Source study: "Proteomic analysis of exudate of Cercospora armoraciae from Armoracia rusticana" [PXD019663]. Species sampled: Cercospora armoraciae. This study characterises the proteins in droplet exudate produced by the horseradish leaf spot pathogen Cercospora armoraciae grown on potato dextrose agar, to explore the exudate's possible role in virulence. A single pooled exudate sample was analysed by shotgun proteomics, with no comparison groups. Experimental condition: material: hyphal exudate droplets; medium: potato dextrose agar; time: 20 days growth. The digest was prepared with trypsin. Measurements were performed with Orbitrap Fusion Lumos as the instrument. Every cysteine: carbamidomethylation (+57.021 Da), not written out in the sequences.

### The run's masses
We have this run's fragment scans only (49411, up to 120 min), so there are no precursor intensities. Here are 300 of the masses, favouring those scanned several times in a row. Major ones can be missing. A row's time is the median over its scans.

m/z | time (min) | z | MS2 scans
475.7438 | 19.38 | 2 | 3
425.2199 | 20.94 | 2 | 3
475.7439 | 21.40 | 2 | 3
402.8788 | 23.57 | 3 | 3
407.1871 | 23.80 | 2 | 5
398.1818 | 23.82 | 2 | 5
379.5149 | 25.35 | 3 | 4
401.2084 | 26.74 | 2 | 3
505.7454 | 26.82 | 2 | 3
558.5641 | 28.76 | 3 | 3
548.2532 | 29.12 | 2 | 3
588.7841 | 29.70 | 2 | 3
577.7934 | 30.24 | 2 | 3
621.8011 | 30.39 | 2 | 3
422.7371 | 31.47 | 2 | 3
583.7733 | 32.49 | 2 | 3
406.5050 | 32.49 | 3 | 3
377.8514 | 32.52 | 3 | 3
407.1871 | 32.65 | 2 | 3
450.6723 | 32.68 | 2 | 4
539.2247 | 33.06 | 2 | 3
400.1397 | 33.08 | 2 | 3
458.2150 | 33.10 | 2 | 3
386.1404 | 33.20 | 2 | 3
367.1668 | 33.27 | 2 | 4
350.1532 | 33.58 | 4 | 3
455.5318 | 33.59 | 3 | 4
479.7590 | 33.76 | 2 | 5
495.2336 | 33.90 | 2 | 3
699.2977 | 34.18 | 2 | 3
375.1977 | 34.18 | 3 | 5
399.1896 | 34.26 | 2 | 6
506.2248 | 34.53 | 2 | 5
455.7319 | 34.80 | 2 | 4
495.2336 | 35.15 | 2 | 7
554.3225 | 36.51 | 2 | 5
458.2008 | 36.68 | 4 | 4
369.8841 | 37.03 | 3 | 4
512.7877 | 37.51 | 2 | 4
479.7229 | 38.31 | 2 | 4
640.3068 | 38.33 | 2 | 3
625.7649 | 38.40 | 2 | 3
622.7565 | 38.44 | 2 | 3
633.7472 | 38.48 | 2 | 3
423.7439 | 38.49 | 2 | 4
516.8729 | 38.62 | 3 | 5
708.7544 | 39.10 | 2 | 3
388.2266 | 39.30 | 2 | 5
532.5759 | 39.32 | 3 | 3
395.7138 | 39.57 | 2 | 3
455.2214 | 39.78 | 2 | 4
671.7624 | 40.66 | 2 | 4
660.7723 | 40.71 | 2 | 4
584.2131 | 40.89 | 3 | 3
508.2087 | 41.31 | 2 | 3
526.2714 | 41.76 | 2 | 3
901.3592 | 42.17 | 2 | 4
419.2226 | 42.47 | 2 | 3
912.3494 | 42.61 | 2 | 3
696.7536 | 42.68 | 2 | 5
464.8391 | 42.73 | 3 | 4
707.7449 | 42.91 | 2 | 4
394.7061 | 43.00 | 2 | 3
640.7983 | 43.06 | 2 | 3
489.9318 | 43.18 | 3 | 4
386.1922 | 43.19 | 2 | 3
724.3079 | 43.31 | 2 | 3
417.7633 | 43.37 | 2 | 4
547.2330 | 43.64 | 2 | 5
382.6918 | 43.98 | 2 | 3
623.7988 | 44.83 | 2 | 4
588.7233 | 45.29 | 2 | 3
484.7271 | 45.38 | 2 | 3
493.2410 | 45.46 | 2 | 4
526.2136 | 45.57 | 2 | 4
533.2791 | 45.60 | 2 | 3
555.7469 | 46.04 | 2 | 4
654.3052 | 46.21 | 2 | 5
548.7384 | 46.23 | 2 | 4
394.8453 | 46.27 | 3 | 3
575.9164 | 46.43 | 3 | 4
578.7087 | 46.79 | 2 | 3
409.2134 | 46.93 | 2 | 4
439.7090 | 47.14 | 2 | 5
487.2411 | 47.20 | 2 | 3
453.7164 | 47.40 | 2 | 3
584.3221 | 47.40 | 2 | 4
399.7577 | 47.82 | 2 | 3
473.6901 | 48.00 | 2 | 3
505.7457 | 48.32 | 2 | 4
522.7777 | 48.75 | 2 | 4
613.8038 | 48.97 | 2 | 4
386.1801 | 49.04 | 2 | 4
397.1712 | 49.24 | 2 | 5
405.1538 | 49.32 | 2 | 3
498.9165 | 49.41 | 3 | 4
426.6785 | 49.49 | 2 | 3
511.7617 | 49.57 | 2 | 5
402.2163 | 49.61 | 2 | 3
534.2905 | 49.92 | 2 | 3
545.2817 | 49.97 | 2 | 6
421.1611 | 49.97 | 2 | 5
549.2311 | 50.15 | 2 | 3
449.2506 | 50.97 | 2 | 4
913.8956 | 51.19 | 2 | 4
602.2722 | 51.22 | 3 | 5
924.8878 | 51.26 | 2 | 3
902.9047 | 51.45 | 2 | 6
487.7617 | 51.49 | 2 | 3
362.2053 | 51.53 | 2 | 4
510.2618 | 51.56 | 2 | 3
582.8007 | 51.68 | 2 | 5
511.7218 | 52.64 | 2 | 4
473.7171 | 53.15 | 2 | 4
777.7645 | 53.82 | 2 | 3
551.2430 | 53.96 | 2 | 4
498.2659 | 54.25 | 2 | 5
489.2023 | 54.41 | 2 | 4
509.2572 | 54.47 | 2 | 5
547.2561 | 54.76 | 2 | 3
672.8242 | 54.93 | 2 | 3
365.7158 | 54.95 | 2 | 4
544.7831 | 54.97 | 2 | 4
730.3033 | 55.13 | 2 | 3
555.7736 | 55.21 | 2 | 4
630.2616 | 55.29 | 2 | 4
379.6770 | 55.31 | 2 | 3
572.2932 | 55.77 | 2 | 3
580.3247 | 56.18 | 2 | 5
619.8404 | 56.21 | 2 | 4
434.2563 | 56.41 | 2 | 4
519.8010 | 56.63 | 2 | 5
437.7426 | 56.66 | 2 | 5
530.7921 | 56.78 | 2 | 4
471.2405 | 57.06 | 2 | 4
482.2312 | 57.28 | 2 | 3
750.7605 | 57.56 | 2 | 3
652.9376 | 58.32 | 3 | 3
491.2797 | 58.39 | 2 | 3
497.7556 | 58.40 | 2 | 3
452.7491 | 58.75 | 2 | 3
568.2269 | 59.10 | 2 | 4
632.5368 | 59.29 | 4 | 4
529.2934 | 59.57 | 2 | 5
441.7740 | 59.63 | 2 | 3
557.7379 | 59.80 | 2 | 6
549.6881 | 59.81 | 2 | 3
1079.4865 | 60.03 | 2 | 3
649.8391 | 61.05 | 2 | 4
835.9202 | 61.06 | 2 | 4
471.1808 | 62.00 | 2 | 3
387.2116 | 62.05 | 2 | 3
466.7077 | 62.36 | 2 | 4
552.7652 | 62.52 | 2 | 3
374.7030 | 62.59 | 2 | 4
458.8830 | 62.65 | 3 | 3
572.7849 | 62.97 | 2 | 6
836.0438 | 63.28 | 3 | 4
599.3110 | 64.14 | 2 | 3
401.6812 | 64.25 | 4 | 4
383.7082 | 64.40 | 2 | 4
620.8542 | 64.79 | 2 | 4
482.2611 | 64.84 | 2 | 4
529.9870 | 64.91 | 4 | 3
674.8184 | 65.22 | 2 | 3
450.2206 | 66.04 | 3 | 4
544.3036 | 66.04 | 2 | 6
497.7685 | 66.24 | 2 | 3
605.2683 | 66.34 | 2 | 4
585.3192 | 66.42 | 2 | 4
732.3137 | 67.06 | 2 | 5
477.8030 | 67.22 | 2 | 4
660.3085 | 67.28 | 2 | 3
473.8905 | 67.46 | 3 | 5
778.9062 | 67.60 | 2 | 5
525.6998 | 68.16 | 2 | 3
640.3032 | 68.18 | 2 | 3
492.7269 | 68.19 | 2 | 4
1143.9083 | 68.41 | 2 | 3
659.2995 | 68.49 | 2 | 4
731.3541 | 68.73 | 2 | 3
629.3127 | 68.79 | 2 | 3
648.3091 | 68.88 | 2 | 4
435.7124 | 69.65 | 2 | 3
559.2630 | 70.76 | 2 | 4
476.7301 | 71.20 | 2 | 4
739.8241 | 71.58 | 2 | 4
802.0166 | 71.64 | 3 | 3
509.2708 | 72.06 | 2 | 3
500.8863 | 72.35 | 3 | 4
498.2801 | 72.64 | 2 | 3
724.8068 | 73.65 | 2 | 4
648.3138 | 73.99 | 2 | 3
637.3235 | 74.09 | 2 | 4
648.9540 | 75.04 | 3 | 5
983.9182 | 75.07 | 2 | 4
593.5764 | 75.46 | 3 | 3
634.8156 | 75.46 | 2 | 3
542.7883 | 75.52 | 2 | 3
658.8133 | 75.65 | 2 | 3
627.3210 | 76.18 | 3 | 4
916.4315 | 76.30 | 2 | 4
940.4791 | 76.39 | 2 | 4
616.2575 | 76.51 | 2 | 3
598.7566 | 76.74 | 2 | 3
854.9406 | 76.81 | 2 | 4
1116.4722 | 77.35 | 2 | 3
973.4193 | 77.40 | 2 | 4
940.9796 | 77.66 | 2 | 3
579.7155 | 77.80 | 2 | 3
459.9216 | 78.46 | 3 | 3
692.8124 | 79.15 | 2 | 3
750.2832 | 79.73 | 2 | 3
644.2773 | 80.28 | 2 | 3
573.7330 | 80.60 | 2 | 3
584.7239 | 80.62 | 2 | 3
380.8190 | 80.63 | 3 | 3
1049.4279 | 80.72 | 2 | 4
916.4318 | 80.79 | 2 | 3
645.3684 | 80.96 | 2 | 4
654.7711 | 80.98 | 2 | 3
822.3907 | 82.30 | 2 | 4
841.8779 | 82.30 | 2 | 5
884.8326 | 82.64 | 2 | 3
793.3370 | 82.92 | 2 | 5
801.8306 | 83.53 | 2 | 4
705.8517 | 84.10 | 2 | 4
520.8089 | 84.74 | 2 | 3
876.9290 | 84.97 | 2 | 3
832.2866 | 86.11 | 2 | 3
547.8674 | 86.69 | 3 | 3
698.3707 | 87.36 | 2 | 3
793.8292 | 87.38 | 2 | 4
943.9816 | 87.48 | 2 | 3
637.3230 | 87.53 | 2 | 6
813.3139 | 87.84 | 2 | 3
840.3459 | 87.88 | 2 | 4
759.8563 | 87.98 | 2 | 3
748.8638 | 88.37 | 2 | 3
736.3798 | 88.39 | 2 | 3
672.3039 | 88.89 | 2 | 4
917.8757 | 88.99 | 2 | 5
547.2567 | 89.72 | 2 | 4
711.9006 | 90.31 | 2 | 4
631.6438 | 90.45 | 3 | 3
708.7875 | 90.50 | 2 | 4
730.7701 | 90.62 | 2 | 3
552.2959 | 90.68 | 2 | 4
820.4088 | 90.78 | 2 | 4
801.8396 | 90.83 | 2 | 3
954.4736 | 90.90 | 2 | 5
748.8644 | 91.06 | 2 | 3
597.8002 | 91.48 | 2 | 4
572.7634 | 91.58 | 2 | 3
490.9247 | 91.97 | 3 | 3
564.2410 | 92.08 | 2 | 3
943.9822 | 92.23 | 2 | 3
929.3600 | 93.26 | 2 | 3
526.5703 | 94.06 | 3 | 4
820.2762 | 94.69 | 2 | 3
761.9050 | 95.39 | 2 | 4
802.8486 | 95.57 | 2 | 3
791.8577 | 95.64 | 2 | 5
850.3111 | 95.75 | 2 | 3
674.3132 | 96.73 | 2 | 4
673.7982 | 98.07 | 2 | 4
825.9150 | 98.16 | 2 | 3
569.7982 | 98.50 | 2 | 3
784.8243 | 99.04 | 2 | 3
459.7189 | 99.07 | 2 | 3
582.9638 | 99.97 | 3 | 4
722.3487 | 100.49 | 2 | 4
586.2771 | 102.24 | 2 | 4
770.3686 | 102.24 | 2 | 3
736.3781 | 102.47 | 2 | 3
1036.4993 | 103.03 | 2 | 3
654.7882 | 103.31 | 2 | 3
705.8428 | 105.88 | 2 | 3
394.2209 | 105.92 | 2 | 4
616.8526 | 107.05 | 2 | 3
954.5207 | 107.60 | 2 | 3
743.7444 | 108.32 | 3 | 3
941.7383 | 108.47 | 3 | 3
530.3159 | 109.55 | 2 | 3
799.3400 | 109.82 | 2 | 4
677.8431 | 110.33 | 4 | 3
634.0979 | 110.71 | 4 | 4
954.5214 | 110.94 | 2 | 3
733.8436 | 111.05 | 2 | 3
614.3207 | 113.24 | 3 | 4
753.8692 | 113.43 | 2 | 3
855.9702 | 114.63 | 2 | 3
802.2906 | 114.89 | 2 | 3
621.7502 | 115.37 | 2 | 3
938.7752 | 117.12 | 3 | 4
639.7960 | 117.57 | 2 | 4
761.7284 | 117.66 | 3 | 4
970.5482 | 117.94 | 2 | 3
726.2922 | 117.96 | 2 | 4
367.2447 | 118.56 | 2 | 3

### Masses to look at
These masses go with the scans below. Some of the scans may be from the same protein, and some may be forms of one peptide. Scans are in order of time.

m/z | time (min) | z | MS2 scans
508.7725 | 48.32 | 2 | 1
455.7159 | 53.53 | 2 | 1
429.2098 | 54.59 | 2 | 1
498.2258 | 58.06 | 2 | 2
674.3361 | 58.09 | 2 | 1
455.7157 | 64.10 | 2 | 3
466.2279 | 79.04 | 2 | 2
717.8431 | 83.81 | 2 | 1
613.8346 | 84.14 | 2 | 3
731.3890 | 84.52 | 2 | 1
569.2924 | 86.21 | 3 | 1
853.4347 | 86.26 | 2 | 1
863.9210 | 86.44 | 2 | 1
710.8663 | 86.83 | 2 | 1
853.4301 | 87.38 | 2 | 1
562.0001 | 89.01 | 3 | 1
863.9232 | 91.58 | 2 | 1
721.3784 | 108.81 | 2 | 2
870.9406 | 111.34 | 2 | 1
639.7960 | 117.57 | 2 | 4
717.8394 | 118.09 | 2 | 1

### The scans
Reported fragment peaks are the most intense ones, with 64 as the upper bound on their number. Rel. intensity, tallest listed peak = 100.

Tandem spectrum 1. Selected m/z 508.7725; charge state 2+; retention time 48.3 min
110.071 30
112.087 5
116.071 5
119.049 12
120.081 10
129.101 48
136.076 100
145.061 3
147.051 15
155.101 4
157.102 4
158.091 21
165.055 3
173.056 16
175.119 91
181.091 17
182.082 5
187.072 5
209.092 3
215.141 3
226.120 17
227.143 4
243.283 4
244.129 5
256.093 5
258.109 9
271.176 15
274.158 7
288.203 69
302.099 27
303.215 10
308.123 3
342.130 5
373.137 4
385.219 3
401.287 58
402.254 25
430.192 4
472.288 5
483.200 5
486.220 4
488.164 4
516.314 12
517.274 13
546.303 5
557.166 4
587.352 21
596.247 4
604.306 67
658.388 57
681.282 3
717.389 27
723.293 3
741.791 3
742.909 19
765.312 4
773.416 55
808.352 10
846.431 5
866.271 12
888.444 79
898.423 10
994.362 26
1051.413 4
Best hit: KDDAADLIR (confidence 0.99)
From: Ecp2 effector protein-like domain-containing protein (CB0940_10038, A0A2G5HUF3, Cercospora beticola)
Fragment assignments:
  112.087 imm(R-17)
  158.091 y1-17
  175.119 y1
  187.072 DA internal
  226.120 b2-18
  244.129 b2
  258.109 DAA internal
  271.176 y2-17
  288.203 y2
  302.099 DDA internal
  342.130 b3-17
  373.137 DDAA internal
  401.287 y3
  430.192 b4
  516.314 y4
  587.352 y5
  658.388 y6
  773.416 y7
  888.444 y8

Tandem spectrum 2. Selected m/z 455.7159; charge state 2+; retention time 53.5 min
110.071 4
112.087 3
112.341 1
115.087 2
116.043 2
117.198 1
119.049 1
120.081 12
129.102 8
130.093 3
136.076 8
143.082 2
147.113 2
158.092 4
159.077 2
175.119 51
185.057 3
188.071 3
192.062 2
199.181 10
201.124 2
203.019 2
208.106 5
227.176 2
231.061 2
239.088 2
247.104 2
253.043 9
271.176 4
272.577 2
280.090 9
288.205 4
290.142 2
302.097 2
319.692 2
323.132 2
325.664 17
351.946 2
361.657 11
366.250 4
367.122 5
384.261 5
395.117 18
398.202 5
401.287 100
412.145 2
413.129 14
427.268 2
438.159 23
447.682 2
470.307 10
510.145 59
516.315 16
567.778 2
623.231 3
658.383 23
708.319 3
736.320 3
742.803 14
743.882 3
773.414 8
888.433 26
Against scan 1, this peptide measures about 106.11 Da lighter. Recurring here: that scan's y1, y2, y3, y4, y6 and y7.
Best hit: DDAADLIR with a sodium ion in place of a proton (+21.982 Da); the site is not settled (confidence 0.90)
From: Ecp2 effector protein-like domain-containing protein (CB0940_10038, A0A2G5HUF3, Cercospora beticola)
Fragment assignments:
  112.087 imm(R-17)
  115.087 AA-28 internal
  143.082 AA internal
  158.092 y1-17
  175.119 y1
  199.181 LI-28 internal
  227.176 LI internal
  253.043 b2
  271.176 y2-17
  288.205 y2
  367.122 a4
  384.261 y3-17
  395.117 b4
  401.287 y3
  510.145 b5
  516.315 y4
  623.231 b6
  658.383 y6
  708.319 a7
  736.320 b7
  773.414 y7

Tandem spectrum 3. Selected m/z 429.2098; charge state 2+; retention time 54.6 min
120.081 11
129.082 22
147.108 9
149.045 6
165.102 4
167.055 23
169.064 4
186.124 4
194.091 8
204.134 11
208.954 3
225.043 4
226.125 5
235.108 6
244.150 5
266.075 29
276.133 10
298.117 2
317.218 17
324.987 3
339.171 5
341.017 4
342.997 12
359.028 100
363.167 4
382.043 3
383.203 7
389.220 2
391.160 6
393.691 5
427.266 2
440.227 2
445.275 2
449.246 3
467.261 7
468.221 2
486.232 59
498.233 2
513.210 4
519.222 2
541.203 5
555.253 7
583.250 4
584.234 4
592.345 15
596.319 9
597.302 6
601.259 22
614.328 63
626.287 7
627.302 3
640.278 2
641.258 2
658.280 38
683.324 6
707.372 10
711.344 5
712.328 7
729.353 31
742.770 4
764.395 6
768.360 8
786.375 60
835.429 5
Best hit: AGDFQLGK with a sodium ion in place of a proton (+21.982 Da) (unlocalised) (confidence 0.90)
From: Ecp2 effector protein-like domain-containing protein (CB0940_10038, A0A2G5HUF3, Cercospora beticola)
Fragment assignments:
  120.081 imm(F)
  186.124 y2-18
  204.134 y2
  266.075 b3
  317.218 y3
  389.220 FQL internal
  393.691 y7^2
  427.266 y4-18
  445.275 y4
  513.210 a5
  541.203 b5
  592.345 y5
  711.344 y6-18
  712.328 y6-17
  729.353 y6
  768.360 y7-18
  786.375 y7

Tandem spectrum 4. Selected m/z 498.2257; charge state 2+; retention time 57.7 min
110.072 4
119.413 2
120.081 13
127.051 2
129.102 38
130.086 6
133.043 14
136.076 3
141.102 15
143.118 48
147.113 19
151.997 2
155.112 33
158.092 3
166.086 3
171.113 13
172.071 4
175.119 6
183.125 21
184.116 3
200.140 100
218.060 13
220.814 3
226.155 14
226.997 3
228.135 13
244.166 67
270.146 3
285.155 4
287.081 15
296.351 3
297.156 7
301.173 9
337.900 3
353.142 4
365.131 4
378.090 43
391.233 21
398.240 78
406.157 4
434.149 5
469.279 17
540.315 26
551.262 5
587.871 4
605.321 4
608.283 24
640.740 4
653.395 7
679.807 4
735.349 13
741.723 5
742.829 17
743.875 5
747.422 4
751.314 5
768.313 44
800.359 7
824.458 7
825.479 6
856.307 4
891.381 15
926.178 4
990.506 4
Best hit: NICGCFPK (confidence 0.99)
From: Secreted protein (CKM354_001287900, A0A9P3FMT7, Cercospora kikuchii)
Fragment assignments:
  120.081 imm(F)
  129.102 y1-18
  130.086 y1-17
  133.043 imm(C(cam))
  147.113 y1
  200.140 a2
  226.155 y2-18
  228.135 b2
  244.166 y2
  378.090 CGC internal
  391.233 y3
  551.262 y4
  608.283 y5
  768.313 y6

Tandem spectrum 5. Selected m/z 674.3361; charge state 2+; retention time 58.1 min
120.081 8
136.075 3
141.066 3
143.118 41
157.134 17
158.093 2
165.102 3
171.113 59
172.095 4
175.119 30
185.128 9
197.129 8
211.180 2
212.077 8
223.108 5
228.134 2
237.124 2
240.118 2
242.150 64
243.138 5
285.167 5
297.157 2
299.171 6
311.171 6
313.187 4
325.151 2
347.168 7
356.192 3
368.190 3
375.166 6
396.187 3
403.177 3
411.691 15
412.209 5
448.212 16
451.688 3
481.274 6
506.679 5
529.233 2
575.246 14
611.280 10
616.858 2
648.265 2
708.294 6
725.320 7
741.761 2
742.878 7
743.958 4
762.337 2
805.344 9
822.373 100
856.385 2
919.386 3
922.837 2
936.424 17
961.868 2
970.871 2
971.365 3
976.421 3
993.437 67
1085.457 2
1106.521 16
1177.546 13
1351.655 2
Best hit: AVALGNPNYTGDR (confidence 0.99)
From: Uncharacterized protein (CKM354_000067400, A0A9P3CBB2, Cercospora kikuchii)
Fragment assignments:
  136.075 imm(Y)
  143.118 a2
  157.134 AL-28 internal
  158.093 y1-17
  171.113 b2
  175.119 y1
  185.128 AL internal
  242.150 b3
  347.168 y3
  356.192 ALGN internal
  375.166 PNY internal
  403.177 y7-17^2
  411.691 y7^2
  448.212 y4
  611.280 y5
  648.265 PNYTGD internal
  708.294 y6-17
  725.320 y6
  805.344 y7-17
  822.373 y7
  919.386 y8-17
  936.424 y8
  976.421 y9-17
  993.437 y9
  1106.521 y10

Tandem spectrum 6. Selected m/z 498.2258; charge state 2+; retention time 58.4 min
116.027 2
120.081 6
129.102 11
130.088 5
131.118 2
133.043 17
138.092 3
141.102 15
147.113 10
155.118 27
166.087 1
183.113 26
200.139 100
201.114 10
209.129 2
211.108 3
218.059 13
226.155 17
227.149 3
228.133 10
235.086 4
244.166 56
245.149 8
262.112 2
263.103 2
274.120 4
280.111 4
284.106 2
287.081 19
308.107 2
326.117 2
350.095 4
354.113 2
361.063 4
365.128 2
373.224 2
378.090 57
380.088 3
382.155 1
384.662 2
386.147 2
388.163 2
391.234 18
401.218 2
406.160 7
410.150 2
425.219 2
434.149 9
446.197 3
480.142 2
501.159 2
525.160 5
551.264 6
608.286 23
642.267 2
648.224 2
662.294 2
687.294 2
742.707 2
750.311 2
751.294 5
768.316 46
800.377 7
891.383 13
The same precursor as scan 4. The peaks in common include that scan's b2, y1, y2, y3, y4, y5 and y6.
Best hit: NICGCFPK (confidence 0.99)
From: Secreted protein (CKM354_001287900, A0A9P3FMT7, Cercospora kikuchii)
Fragment assignments:
  120.081 imm(F)
  129.102 y1-18
  130.088 y1-17
  133.043 imm(C(cam))
  147.113 y1
  200.139 a2
  211.108 b2-17
  218.059 CG internal
  226.155 y2-18
  228.133 b2
  244.166 y2
  274.120 IC internal
  280.111 CF-28 internal
  308.107 CF internal
  365.128 GCF internal
  373.224 y3-18
  378.090 CGC internal
  384.662 y6^2
  388.163 b3
  391.234 y3
  525.160 CGCF internal
  551.264 y4
  608.286 y5
  751.294 y6-17
  768.316 y6

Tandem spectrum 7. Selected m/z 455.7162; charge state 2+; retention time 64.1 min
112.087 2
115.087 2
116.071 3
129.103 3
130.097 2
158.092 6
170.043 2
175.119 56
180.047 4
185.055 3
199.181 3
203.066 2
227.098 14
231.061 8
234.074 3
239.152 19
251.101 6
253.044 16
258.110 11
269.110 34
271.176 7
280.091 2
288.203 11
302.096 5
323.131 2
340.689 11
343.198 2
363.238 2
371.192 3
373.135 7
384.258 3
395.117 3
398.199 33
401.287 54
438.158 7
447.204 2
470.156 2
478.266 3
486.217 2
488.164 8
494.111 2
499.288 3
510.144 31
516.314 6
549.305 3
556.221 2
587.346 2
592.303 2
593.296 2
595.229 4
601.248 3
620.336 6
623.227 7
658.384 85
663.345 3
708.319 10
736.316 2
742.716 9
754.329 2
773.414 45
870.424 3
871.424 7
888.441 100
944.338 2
The same precursor as scan 2, but 11 min later. Recurring here: that scan's b6, b7, y1, y2, y3, y4, y6 and y7.
Best hit: DDAADLIR, carrying a sodium ion in place of a proton (+21.982 Da) at an undetermined site (confidence 0.90)
From: Ecp2 effector protein-like domain-containing protein (CB0940_10038, A0A2G5HUF3, Cercospora beticola)
Fragment assignments:
  112.087 imm(R-17)
  158.092 y1-17
  175.119 y1
  253.044 b2
  258.110 DAA internal
  271.176 y2-17
  288.203 y2
  371.192 AADL internal
  373.135 DAAD internal
  384.258 y3-17
  395.117 b4
  401.287 y3
  447.204 p-17^2
  499.288 y4-17
  510.144 b5
  516.314 y4
  587.346 y5
  623.227 b6
  658.384 y6
  708.319 a7
  736.316 b7
  773.414 y7

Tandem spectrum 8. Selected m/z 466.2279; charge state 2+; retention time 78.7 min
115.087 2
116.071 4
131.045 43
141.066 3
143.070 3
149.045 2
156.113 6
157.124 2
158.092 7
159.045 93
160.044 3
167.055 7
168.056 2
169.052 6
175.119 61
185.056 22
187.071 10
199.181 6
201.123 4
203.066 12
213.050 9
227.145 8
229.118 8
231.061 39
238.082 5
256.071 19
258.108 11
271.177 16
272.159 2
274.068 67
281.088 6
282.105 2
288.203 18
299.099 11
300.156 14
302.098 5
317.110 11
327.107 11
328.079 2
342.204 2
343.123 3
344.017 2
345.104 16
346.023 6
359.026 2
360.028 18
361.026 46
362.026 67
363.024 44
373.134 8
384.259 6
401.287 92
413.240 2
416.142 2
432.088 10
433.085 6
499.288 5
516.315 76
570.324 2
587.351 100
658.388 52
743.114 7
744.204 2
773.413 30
Against scan 7, this peptide measures about 21.02 Da heavier. The peaks in common include that scan's y1, y2, y3, y4, y5, y6 and y7. Moved by the same mass: scan 7's b2 to 274.068, b4 to 416.142.
Best hit: [Carbamyl]-DDAADLIR (confidence 0.90)
From: Ecp2 effector protein-like domain-containing protein (CB0940_10038, A0A2G5HUF3, Cercospora beticola)
Fragment assignments:
  131.045 a1
  158.092 y1-17
  175.119 y1
  187.071 DA internal
  201.123 DL-28 internal
  229.118 DL internal
  258.108 DAA internal
  271.177 y2-17
  274.068 b2
  288.203 y2
  300.156 ADL internal
  317.110 a3
  342.204 DLI internal
  345.104 b3
  373.134 DAAD internal
  384.259 y3-17
  401.287 y3
  413.240 ADLI internal
  416.142 b4
  499.288 y4-17
  516.315 y4
  570.324 y5-17
  587.351 y5
  658.388 y6
  773.413 y7

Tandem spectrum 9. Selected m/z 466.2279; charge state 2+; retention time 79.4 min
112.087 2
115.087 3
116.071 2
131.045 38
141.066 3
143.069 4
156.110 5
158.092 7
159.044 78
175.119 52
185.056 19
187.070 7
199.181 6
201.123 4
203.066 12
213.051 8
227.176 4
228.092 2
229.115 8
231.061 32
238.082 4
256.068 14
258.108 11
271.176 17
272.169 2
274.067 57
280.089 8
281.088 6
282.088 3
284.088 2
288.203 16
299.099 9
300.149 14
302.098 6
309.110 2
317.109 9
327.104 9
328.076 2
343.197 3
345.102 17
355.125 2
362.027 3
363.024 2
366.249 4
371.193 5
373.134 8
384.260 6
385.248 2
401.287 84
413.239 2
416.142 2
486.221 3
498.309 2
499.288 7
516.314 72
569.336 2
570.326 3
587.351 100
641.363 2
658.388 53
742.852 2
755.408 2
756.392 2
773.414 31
The same precursor as scan 8. Shared peaks include scan 8's b4, y1, y2, y3, y4, y5, y6 and y7.
Best hit: [Carbamyl]-DDAADLIR (confidence 0.90)
From: Ecp2 effector protein-like domain-containing protein (CB0940_10038, A0A2G5HUF3, Cercospora beticola)
Fragment assignments:
  112.087 imm(R-17)
  131.045 a1
  158.092 y1-17
  175.119 y1
  187.070 DA internal
  199.181 LI-28 internal
  227.176 LI internal
  258.108 DAA internal
  271.176 y2-17
  274.067 b2
  288.203 y2
  317.109 a3
  345.102 b3
  371.193 AADL internal
  373.134 DAAD internal
  384.260 y3-17
  401.287 y3
  413.239 ADLI internal
  416.142 b4
  499.288 y4-17
  516.314 y4
  569.336 y5-18
  570.326 y5-17
  587.351 y5
  641.363 y6-17
  658.388 y6
  755.408 y7-18
  756.392 y7-17
  773.414 y7

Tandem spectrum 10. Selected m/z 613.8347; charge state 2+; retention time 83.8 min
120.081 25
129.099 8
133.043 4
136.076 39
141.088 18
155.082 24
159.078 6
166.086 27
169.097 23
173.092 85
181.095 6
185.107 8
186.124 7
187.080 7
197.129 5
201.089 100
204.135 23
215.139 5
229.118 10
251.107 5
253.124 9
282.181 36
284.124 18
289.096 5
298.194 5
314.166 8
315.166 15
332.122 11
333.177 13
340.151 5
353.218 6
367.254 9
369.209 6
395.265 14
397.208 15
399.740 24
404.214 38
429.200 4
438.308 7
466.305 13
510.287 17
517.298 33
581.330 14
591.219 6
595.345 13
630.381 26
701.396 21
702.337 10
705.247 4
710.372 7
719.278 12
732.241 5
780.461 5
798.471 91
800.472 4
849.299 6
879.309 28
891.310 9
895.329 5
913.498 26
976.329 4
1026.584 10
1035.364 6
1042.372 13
Best hit: AEIDPALLAEGK (confidence 0.99)
From: Secreted protein (CKM354_001287900, A0A9P3FMT7, Cercospora kikuchii)
Fragment assignments:
  169.097 PA internal
  173.092 a2
  186.124 y2-18
  201.089 b2
  204.135 y2
  229.118 ID internal
  282.181 PAL internal
  284.124 DPA internal
  315.166 y3-18
  333.177 y3
  395.265 PALL internal
  397.208 IDPA internal
  399.740 y8^2
  404.214 y4
  429.200 b4
  466.305 PALLA internal
  517.298 y5
  595.345 PALLAE internal
  630.381 y6
  710.372 b7
  780.461 y8-18
  798.471 y8
  913.498 y9
  1026.584 y10

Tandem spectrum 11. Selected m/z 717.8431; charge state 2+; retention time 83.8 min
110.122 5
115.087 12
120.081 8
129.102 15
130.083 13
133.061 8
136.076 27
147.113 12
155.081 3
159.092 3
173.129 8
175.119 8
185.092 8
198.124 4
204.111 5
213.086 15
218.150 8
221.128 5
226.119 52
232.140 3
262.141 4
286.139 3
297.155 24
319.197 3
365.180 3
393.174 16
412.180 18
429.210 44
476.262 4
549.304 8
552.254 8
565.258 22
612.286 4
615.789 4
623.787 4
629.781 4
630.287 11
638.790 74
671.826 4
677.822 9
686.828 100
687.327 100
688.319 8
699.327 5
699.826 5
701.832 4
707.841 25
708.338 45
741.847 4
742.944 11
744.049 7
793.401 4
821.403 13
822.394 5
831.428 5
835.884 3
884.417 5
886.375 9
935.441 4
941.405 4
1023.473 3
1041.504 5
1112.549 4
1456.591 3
Best hit: no peptide assigned

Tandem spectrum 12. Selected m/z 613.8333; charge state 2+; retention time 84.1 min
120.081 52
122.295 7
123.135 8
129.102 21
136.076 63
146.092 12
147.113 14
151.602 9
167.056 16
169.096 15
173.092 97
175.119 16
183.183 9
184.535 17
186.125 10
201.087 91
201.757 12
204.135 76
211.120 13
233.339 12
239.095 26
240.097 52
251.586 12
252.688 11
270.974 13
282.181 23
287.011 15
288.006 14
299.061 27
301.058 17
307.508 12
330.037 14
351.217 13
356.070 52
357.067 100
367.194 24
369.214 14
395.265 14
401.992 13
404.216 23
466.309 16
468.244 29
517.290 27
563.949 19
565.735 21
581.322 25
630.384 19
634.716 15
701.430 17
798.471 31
Same precursor as scan 10 and at about the same time. The peaks in common include that scan's b2, y2, y4, y5, y6 and y8.
Best hit: AEIDPALLAEGK (confidence 0.99)
From: Secreted protein (CKM354_001287900, A0A9P3FMT7, Cercospora kikuchii)
Fragment assignments:
  129.102 y1-18
  147.113 y1
  173.092 a2
  186.125 y2-18
  201.087 b2
  204.135 y2
  282.181 PAL internal
  351.217 y7^2
  395.265 PALL internal
  404.216 y4
  517.290 y5
  630.384 y6
  701.430 y7
  798.471 y8

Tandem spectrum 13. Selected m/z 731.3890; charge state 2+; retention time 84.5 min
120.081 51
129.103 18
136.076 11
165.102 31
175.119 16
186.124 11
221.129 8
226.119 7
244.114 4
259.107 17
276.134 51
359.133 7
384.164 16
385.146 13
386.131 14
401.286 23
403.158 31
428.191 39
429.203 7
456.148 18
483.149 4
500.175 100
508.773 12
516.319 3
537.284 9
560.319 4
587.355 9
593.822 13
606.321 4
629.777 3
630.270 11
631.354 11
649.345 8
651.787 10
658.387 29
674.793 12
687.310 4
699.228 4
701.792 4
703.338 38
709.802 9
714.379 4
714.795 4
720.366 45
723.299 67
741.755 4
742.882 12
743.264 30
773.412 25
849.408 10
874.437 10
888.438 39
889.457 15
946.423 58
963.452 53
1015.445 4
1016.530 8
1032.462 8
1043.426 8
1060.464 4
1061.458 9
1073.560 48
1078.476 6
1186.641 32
Relative to scan 1, the neutral mass is about 445.23 Da heavier. Recurring here: scan 1's y1, y3, y4, y5, y6, y7 and y8.
Best hit: FQLGKDDAADLIR (confidence 0.99)
From: Ecp2 effector protein-like domain-containing protein (CB0940_10038, A0A2G5HUF3, Cercospora beticola)
Fragment assignments:
  120.081 imm(F)
  175.119 y1
  259.107 b2-17
  276.134 b2
  401.286 y3
  429.203 b8-18^2
  508.773 y9^2
  516.319 y4
  537.284 y10^2
  587.355 y5
  593.822 y11^2
  649.345 y12-17^2
  658.387 y6
  773.412 y7
  888.438 y8
  1016.530 y9
  1073.560 y10
  1186.641 y11

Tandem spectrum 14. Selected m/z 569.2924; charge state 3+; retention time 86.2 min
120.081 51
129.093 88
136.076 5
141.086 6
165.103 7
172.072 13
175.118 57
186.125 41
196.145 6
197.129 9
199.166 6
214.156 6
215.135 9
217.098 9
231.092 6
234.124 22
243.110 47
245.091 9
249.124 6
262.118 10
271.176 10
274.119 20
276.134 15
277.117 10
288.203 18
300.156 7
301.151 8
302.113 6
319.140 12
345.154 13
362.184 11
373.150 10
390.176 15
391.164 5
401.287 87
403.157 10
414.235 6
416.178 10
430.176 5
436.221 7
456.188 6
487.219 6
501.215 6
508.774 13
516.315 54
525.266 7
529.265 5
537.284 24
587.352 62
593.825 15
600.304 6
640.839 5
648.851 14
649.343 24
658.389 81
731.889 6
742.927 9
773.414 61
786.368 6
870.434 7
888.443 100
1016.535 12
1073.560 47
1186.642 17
Best hit: AGDFQLGKDDAADLIR as its M+1 isotope (confidence 0.99)
From: Ecp2 effector protein-like domain-containing protein (CB0940_10038, A0A2G5HUF3, Cercospora beticola)
Fragment assignments:
  120.081 imm(F)
  175.118 y1
  186.125 GK internal
  271.176 y2-17
  276.134 FQ internal
  288.203 y2
  300.156 ADL internal
  301.151 GKD internal
  373.150 b4-18
  391.164 b4
  401.287 y3
  414.235 LGKD internal
  416.178 GKDD internal
  508.774 y9^2
  516.315 y4
  537.284 y10^2
  587.352 y5
  593.825 y11^2
  648.851 y12-18^2
  649.343 y12-17^2
  658.389 y6
  773.414 y7
  870.434 y8-18
  888.443 y8
  1016.535 y9
  1073.560 y10
  1186.642 y11

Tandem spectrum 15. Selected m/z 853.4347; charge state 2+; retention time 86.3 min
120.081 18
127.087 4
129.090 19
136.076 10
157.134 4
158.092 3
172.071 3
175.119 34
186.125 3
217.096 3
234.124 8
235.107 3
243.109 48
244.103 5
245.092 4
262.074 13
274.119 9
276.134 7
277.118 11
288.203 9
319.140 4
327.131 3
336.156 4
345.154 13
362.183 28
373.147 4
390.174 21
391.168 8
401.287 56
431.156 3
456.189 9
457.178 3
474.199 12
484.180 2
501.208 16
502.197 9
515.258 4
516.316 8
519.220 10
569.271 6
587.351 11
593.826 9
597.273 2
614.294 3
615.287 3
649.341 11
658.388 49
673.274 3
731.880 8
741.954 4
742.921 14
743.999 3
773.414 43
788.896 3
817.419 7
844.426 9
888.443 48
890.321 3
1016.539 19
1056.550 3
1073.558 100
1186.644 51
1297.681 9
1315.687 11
Best hit: AGDFQLGKDDAADLIR as its M+1 isotope (confidence 0.98)
From: Ecp2 effector protein-like domain-containing protein (CB0940_10038, A0A2G5HUF3, Cercospora beticola)
Fragment assignments:
  120.081 imm(F)
  158.092 y1-17
  175.119 y1
  186.125 GK internal
  276.134 FQ internal
  288.203 y2
  373.147 b4-18
  401.287 y3
  501.208 b5-18
  502.197 b5-17
  516.316 y4
  519.220 b5
  587.351 y5
  593.826 y11^2
  614.294 b6-18
  649.341 y12-17^2
  658.388 y6
  773.414 y7
  788.896 y14^2
  817.419 b8
  844.426 p-17^2
  888.443 y8
  1016.539 y9
  1073.558 y10
  1186.644 y11
  1297.681 y12-17

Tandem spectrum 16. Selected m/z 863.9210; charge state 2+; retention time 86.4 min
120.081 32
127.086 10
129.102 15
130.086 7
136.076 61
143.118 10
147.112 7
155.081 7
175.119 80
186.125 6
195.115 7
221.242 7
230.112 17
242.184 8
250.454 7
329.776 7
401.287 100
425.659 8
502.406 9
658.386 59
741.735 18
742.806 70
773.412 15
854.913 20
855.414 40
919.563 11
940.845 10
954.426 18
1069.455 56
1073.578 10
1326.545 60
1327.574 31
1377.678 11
Best hit: AGDFQLGKDDAADLIR plus a sodium ion in place of a proton (+21.982 Da), site not determined (confidence 0.40)
From: Ecp2 effector protein-like domain-containing protein (CB0940_10038, A0A2G5HUF3, Cercospora beticola), if the peptide is right
Fragment assignments:
  120.081 imm(F)
  175.119 y1
  186.125 GK internal
  401.287 y3
  658.386 y6
  773.412 y7
  854.913 p-18^2
  855.414 p-17^2
  954.426 b9
  1069.455 b10
  1326.545 b13

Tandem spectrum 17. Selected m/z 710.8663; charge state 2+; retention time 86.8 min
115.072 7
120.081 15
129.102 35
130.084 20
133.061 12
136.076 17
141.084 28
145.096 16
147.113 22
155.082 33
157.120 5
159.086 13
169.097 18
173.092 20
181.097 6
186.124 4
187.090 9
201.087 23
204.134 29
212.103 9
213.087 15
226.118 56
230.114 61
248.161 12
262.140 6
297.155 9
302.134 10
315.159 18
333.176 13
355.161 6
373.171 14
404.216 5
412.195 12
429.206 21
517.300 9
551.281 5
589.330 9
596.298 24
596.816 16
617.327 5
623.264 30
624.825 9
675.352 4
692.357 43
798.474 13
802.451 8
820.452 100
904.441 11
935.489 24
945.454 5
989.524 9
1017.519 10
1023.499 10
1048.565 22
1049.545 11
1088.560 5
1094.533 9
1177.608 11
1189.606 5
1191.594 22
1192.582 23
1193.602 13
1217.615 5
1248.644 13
Relative to scan 10, this peptide measures about 194.06 Da heavier. Recurring here: scan 10's y2, y3, y4, y5 and y8. Moved by the same mass: scan 10's b4 to 623.264 (b6 here), b7 to 904.441 (b9 here).
Best hit: ATAEIDPALLAEGK + a sodium ion in place of a proton (+21.982 Da) (site open) (confidence 0.90)
From: Secreted protein (CKM354_001287900, A0A9P3FMT7, Cercospora kikuchii)
Fragment assignments:
  129.102 y1-18
  145.096 a2
  147.113 y1
  155.082 b2-18
  173.092 b2
  186.124 y2-18
  204.134 y2
  226.118 b3-18
  302.134 TAE internal
  333.176 y3
  355.161 b4-18
  373.171 b4
  404.216 y4
  517.300 y5
  623.264 b6
  624.825 y12^2
  675.352 y13^2
  798.474 y8
  904.441 b9
  935.489 y9
  989.524 a10
  1017.519 b10
  1048.565 y10
  1088.560 b11
  1177.608 y11
  1189.606 a12
  1217.615 b12
  1248.644 y12

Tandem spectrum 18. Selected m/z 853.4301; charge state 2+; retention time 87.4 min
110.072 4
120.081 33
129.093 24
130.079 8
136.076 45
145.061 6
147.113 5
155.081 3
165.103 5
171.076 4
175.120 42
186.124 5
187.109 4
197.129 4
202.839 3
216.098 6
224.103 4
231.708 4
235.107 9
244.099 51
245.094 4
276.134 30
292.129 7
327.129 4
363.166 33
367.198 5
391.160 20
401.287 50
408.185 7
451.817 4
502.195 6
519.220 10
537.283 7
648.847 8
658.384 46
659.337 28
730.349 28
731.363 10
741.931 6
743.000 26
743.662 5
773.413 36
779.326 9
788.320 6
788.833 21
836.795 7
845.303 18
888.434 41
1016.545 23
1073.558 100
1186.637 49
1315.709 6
Best hit: AGDFQLGKDDAADLIR as its M+1 isotope (confidence 0.98)
From: Ecp2 effector protein-like domain-containing protein (CB0940_10038, A0A2G5HUF3, Cercospora beticola)
Fragment assignments:
  120.081 imm(F)
  175.120 y1
  186.124 GK internal
  216.098 a3
  276.134 FQ internal
  363.166 a4
  391.160 b4
  401.287 y3
  502.195 b5-17
  519.220 b5
  537.283 y10^2
  648.847 y12-18^2
  658.384 y6
  773.413 y7
  888.434 y8
  1016.545 y9
  1073.558 y10
  1186.637 y11

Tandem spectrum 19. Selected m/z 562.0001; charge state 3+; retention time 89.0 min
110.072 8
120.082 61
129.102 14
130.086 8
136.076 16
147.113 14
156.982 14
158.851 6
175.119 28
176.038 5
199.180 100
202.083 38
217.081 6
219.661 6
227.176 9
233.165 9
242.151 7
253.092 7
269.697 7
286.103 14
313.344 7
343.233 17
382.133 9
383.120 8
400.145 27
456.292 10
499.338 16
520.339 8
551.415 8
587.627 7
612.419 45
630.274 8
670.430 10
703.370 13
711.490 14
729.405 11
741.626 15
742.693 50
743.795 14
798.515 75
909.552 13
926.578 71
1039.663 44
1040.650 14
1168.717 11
Best hit: IINSSEIQSVLRPVK as its M+1 isotope (confidence 0.98)
From: Large ribosomal subunit protein uL4 C-terminal domain-containing protein (CKM354_001060800, A0A9P3FKQ1, Cercospora kikuchii)
Fragment assignments:
  129.102 y1-18
  130.086 y1-17
  147.113 y1
  199.180 a2
  202.083 NS internal
  217.081 SE internal
  227.176 b2
  242.151 IQ internal
  343.233 y3
  456.292 SVLR internal
  499.338 y4
  520.339 y9^2
  612.419 y5
  711.490 y6
  798.515 y7
  909.552 y8-17
  926.578 y8
  1039.663 y9
  1168.717 y10

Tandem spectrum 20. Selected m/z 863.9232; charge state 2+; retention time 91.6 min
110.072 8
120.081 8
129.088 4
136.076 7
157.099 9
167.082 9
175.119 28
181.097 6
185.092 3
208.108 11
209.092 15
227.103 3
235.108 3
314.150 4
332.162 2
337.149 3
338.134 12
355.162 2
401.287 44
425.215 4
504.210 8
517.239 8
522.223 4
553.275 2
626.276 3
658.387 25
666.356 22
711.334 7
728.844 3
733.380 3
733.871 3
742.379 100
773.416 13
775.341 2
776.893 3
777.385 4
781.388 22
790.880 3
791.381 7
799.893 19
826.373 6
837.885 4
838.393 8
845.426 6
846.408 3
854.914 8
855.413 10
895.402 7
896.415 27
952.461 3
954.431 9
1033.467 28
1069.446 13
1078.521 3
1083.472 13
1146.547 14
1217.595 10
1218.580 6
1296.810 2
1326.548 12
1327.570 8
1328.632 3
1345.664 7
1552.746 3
Best hit: AGDFQLGKDDAADLIR + a sodium ion in place of a proton (+21.982 Da) (site open) (confidence 0.30)
From: Ecp2 effector protein-like domain-containing protein (CB0940_10038, A0A2G5HUF3, Cercospora beticola), if the peptide is right
Fragment assignments:
  120.081 imm(F)
  175.119 y1
  401.287 y3
  658.387 y6
  773.416 y7
  790.880 y14-18^2
  791.381 y14-17^2
  799.893 y14^2
  854.914 p-18^2
  855.413 p-17^2
  954.431 b9
  1069.446 b10
  1326.548 b13

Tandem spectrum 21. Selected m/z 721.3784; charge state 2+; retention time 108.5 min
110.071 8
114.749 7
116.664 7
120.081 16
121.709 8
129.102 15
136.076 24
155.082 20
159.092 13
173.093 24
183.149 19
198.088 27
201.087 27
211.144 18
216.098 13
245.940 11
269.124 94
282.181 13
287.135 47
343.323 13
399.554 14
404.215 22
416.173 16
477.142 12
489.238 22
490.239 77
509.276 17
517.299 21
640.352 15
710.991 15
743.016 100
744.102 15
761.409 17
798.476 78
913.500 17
Relative to scan 17, this peptide measures about 21.02 Da heavier. The peaks in common include scan 17's y4, y5 and y8.
Best hit: [Carbamyl]-ATAEIDPALLAEGK (confidence 0.85)
From: Secreted protein (CKM354_001287900, A0A9P3FMT7, Cercospora kikuchii)
Fragment assignments:
  129.102 y1-18
  198.088 b2-18
  216.098 b2
  269.124 b3-18
  282.181 PAL internal
  287.135 b3
  404.215 y4
  517.299 y5
  798.476 y8
  913.500 y9

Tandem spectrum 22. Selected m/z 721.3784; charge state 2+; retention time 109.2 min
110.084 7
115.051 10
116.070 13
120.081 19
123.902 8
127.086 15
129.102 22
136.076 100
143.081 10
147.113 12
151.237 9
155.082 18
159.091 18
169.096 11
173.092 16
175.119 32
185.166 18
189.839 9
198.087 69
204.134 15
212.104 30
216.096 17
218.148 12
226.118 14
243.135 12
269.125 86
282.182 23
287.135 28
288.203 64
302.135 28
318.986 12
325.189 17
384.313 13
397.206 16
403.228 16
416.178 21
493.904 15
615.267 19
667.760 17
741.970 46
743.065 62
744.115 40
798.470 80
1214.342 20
Same precursor as scan 21. Shared peaks include that scan's b2, b3 and y8.
Best hit: [Carbamyl]-ATAEIDPALLAEGK (confidence 0.85)
From: Secreted protein (CKM354_001287900, A0A9P3FMT7, Cercospora kikuchii)
Fragment assignments:
  115.051 b1
  129.102 y1-18
  147.113 y1
  198.087 b2-18
  204.134 y2
  216.096 b2
  269.125 b3-18
  282.182 PAL internal
  287.135 b3
  302.135 TAE internal
  397.206 IDPA internal
  416.178 b4
  798.470 y8

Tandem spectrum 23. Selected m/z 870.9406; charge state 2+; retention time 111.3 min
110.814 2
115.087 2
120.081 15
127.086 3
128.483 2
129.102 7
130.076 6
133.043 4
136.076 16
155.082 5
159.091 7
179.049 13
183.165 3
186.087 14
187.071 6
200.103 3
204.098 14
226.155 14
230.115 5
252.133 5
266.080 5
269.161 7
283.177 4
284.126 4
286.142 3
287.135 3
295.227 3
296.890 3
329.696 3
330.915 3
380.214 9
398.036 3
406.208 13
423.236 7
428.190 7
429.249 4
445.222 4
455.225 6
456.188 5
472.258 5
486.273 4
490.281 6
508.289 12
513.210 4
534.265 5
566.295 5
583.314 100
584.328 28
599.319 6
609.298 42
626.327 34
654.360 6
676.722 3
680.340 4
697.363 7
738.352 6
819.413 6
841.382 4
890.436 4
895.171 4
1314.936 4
Best hit: QTGWTIGNLDAPGPKQG as its M+1 isotope (confidence 0.90)
From: Ecp2 effector protein-like domain-containing protein (CB0940_10038, A0A2G5HUF3, Cercospora beticola)
Fragment assignments:
  159.091 imm(W)
  186.087 y2-18
  187.071 y2-17
  204.098 y2
  230.115 b2
  252.133 PGP internal
  283.177 GPK internal
  284.126 DAP internal
  287.135 b3
  429.249 y4
  456.188 b4-17
  486.273 y5
  508.289 PGPKQ internal
  566.295 y6-17
  583.314 y6
  654.360 y7
  841.382 b8-17

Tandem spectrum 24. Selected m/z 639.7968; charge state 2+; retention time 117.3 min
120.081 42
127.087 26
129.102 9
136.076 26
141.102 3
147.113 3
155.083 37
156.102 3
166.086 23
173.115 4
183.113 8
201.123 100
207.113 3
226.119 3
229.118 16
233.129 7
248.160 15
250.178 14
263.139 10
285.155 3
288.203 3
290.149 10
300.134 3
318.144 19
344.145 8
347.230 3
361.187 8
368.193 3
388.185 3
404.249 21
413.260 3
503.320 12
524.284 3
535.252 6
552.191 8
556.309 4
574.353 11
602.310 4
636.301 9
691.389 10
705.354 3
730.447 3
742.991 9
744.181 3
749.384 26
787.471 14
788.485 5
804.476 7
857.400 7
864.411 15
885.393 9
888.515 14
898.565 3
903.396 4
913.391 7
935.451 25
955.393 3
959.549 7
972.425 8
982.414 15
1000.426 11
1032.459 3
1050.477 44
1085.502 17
Best hit: none found

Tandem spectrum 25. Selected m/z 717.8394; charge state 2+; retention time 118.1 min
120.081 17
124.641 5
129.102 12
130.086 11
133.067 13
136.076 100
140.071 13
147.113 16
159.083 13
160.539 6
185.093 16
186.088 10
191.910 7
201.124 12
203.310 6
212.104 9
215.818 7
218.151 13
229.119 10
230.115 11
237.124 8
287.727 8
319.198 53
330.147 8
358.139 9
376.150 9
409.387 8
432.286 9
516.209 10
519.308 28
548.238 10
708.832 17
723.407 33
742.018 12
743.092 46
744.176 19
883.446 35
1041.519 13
Best hit: QTYGTCGFSITAK as its M+1 isotope (confidence 0.99)
From: Ecp2 effector protein-like domain-containing protein (CB0940_10038, A0A2G5HUF3, Cercospora beticola)
Fragment assignments:
  120.081 imm(F)
  129.102 y1-18
  130.086 y1-17
  136.076 imm(Y)
  147.113 y1
  201.124 y2-17
  212.104 b2-18
  218.151 y2
  230.115 b2
  319.198 y3
  376.150 b3-17
  432.286 y4
  519.308 y5
  708.832 p-17^2
  723.407 y7
  883.446 y8
  1041.519 y10

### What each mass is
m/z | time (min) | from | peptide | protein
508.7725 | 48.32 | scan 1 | KDDAADLIR | Ecp2 effector protein-like domain-containing protein (A0A2G5HUF3)
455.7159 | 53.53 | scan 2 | DDAADLIR plus a sodium ion in place of a proton (+21.982 Da), site not determined | Ecp2 effector protein-like domain-containing protein (A0A2G5HUF3)
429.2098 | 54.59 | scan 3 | AGDFQLGK and a sodium ion in place of a proton (+21.982 Da), position not fixed by the fragments | Ecp2 effector protein-like domain-containing protein (A0A2G5HUF3)
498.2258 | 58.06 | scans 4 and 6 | NICGCFPK | Secreted protein (A0A9P3FMT7)
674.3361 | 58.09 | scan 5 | AVALGNPNYTGDR | Uncharacterized protein (A0A9P3CBB2)
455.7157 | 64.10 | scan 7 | DDAADLIR plus a sodium ion in place of a proton (+21.982 Da), site not determined | Ecp2 effector protein-like domain-containing protein (A0A2G5HUF3)
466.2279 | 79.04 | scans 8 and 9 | [Carbamyl]-DDAADLIR | Ecp2 effector protein-like domain-containing protein (A0A2G5HUF3)
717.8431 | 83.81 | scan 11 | no label | -
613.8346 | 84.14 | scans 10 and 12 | AEIDPALLAEGK | Secreted protein (A0A9P3FMT7)
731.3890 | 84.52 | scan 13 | FQLGKDDAADLIR | Ecp2 effector protein-like domain-containing protein (A0A2G5HUF3)
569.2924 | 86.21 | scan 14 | AGDFQLGKDDAADLIR as its M+1 isotope | Ecp2 effector protein-like domain-containing protein (A0A2G5HUF3)
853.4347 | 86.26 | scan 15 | AGDFQLGKDDAADLIR as its M+1 isotope | Ecp2 effector protein-like domain-containing protein (A0A2G5HUF3)
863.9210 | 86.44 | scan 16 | AGDFQLGKDDAADLIR plus a sodium ion in place of a proton (+21.982 Da), site not determined (only a guess) | Ecp2 effector protein-like domain-containing protein (A0A2G5HUF3), if the peptide is right
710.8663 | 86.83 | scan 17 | ATAEIDPALLAEGK, carrying a sodium ion in place of a proton (+21.982 Da) at an undetermined site | Secreted protein (A0A9P3FMT7)
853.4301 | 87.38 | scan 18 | AGDFQLGKDDAADLIR as its M+1 isotope | Ecp2 effector protein-like domain-containing protein (A0A2G5HUF3)
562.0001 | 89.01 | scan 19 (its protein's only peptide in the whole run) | IINSSEIQSVLRPVK as its M+1 isotope | Large ribosomal subunit protein uL4 C-terminal domain-containing protein (A0A9P3FKQ1) (rests on one peptide)
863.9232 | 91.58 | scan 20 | AGDFQLGKDDAADLIR with a sodium ion in place of a proton (+21.982 Da) (unlocalised) (only a guess) | Ecp2 effector protein-like domain-containing protein (A0A2G5HUF3), if the peptide is right
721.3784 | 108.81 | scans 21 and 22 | [Carbamyl]-ATAEIDPALLAEGK | Secreted protein (A0A9P3FMT7)
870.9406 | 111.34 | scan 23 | QTGWTIGNLDAPGPKQG as its M+1 isotope | Ecp2 effector protein-like domain-containing protein (A0A2G5HUF3)
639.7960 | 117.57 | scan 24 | no label | -
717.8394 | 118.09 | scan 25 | QTYGTCGFSITAK as its M+1 isotope | Ecp2 effector protein-like domain-containing protein (A0A2G5HUF3)

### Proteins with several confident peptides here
- Scans 1, 2, 3, 7, 8, 9, 13, 14, 15, 18, 23 and 25: 7 peptides of Ecp2 effector protein-like domain-containing protein (CB0940_10038, A0A2G5HUF3, Cercospora beticola). These scans cover residues 87-115 and 148-164 of its 164 residues. Scans 16 and 20 may belong here too.
- Scans 4, 6, 10, 12, 17, 21 and 22: 3 peptides of Secreted protein (CKM354_001287900, A0A9P3FMT7, Cercospora kikuchii). These scans cover residues 46-59 and 169-176 of its 187 residues.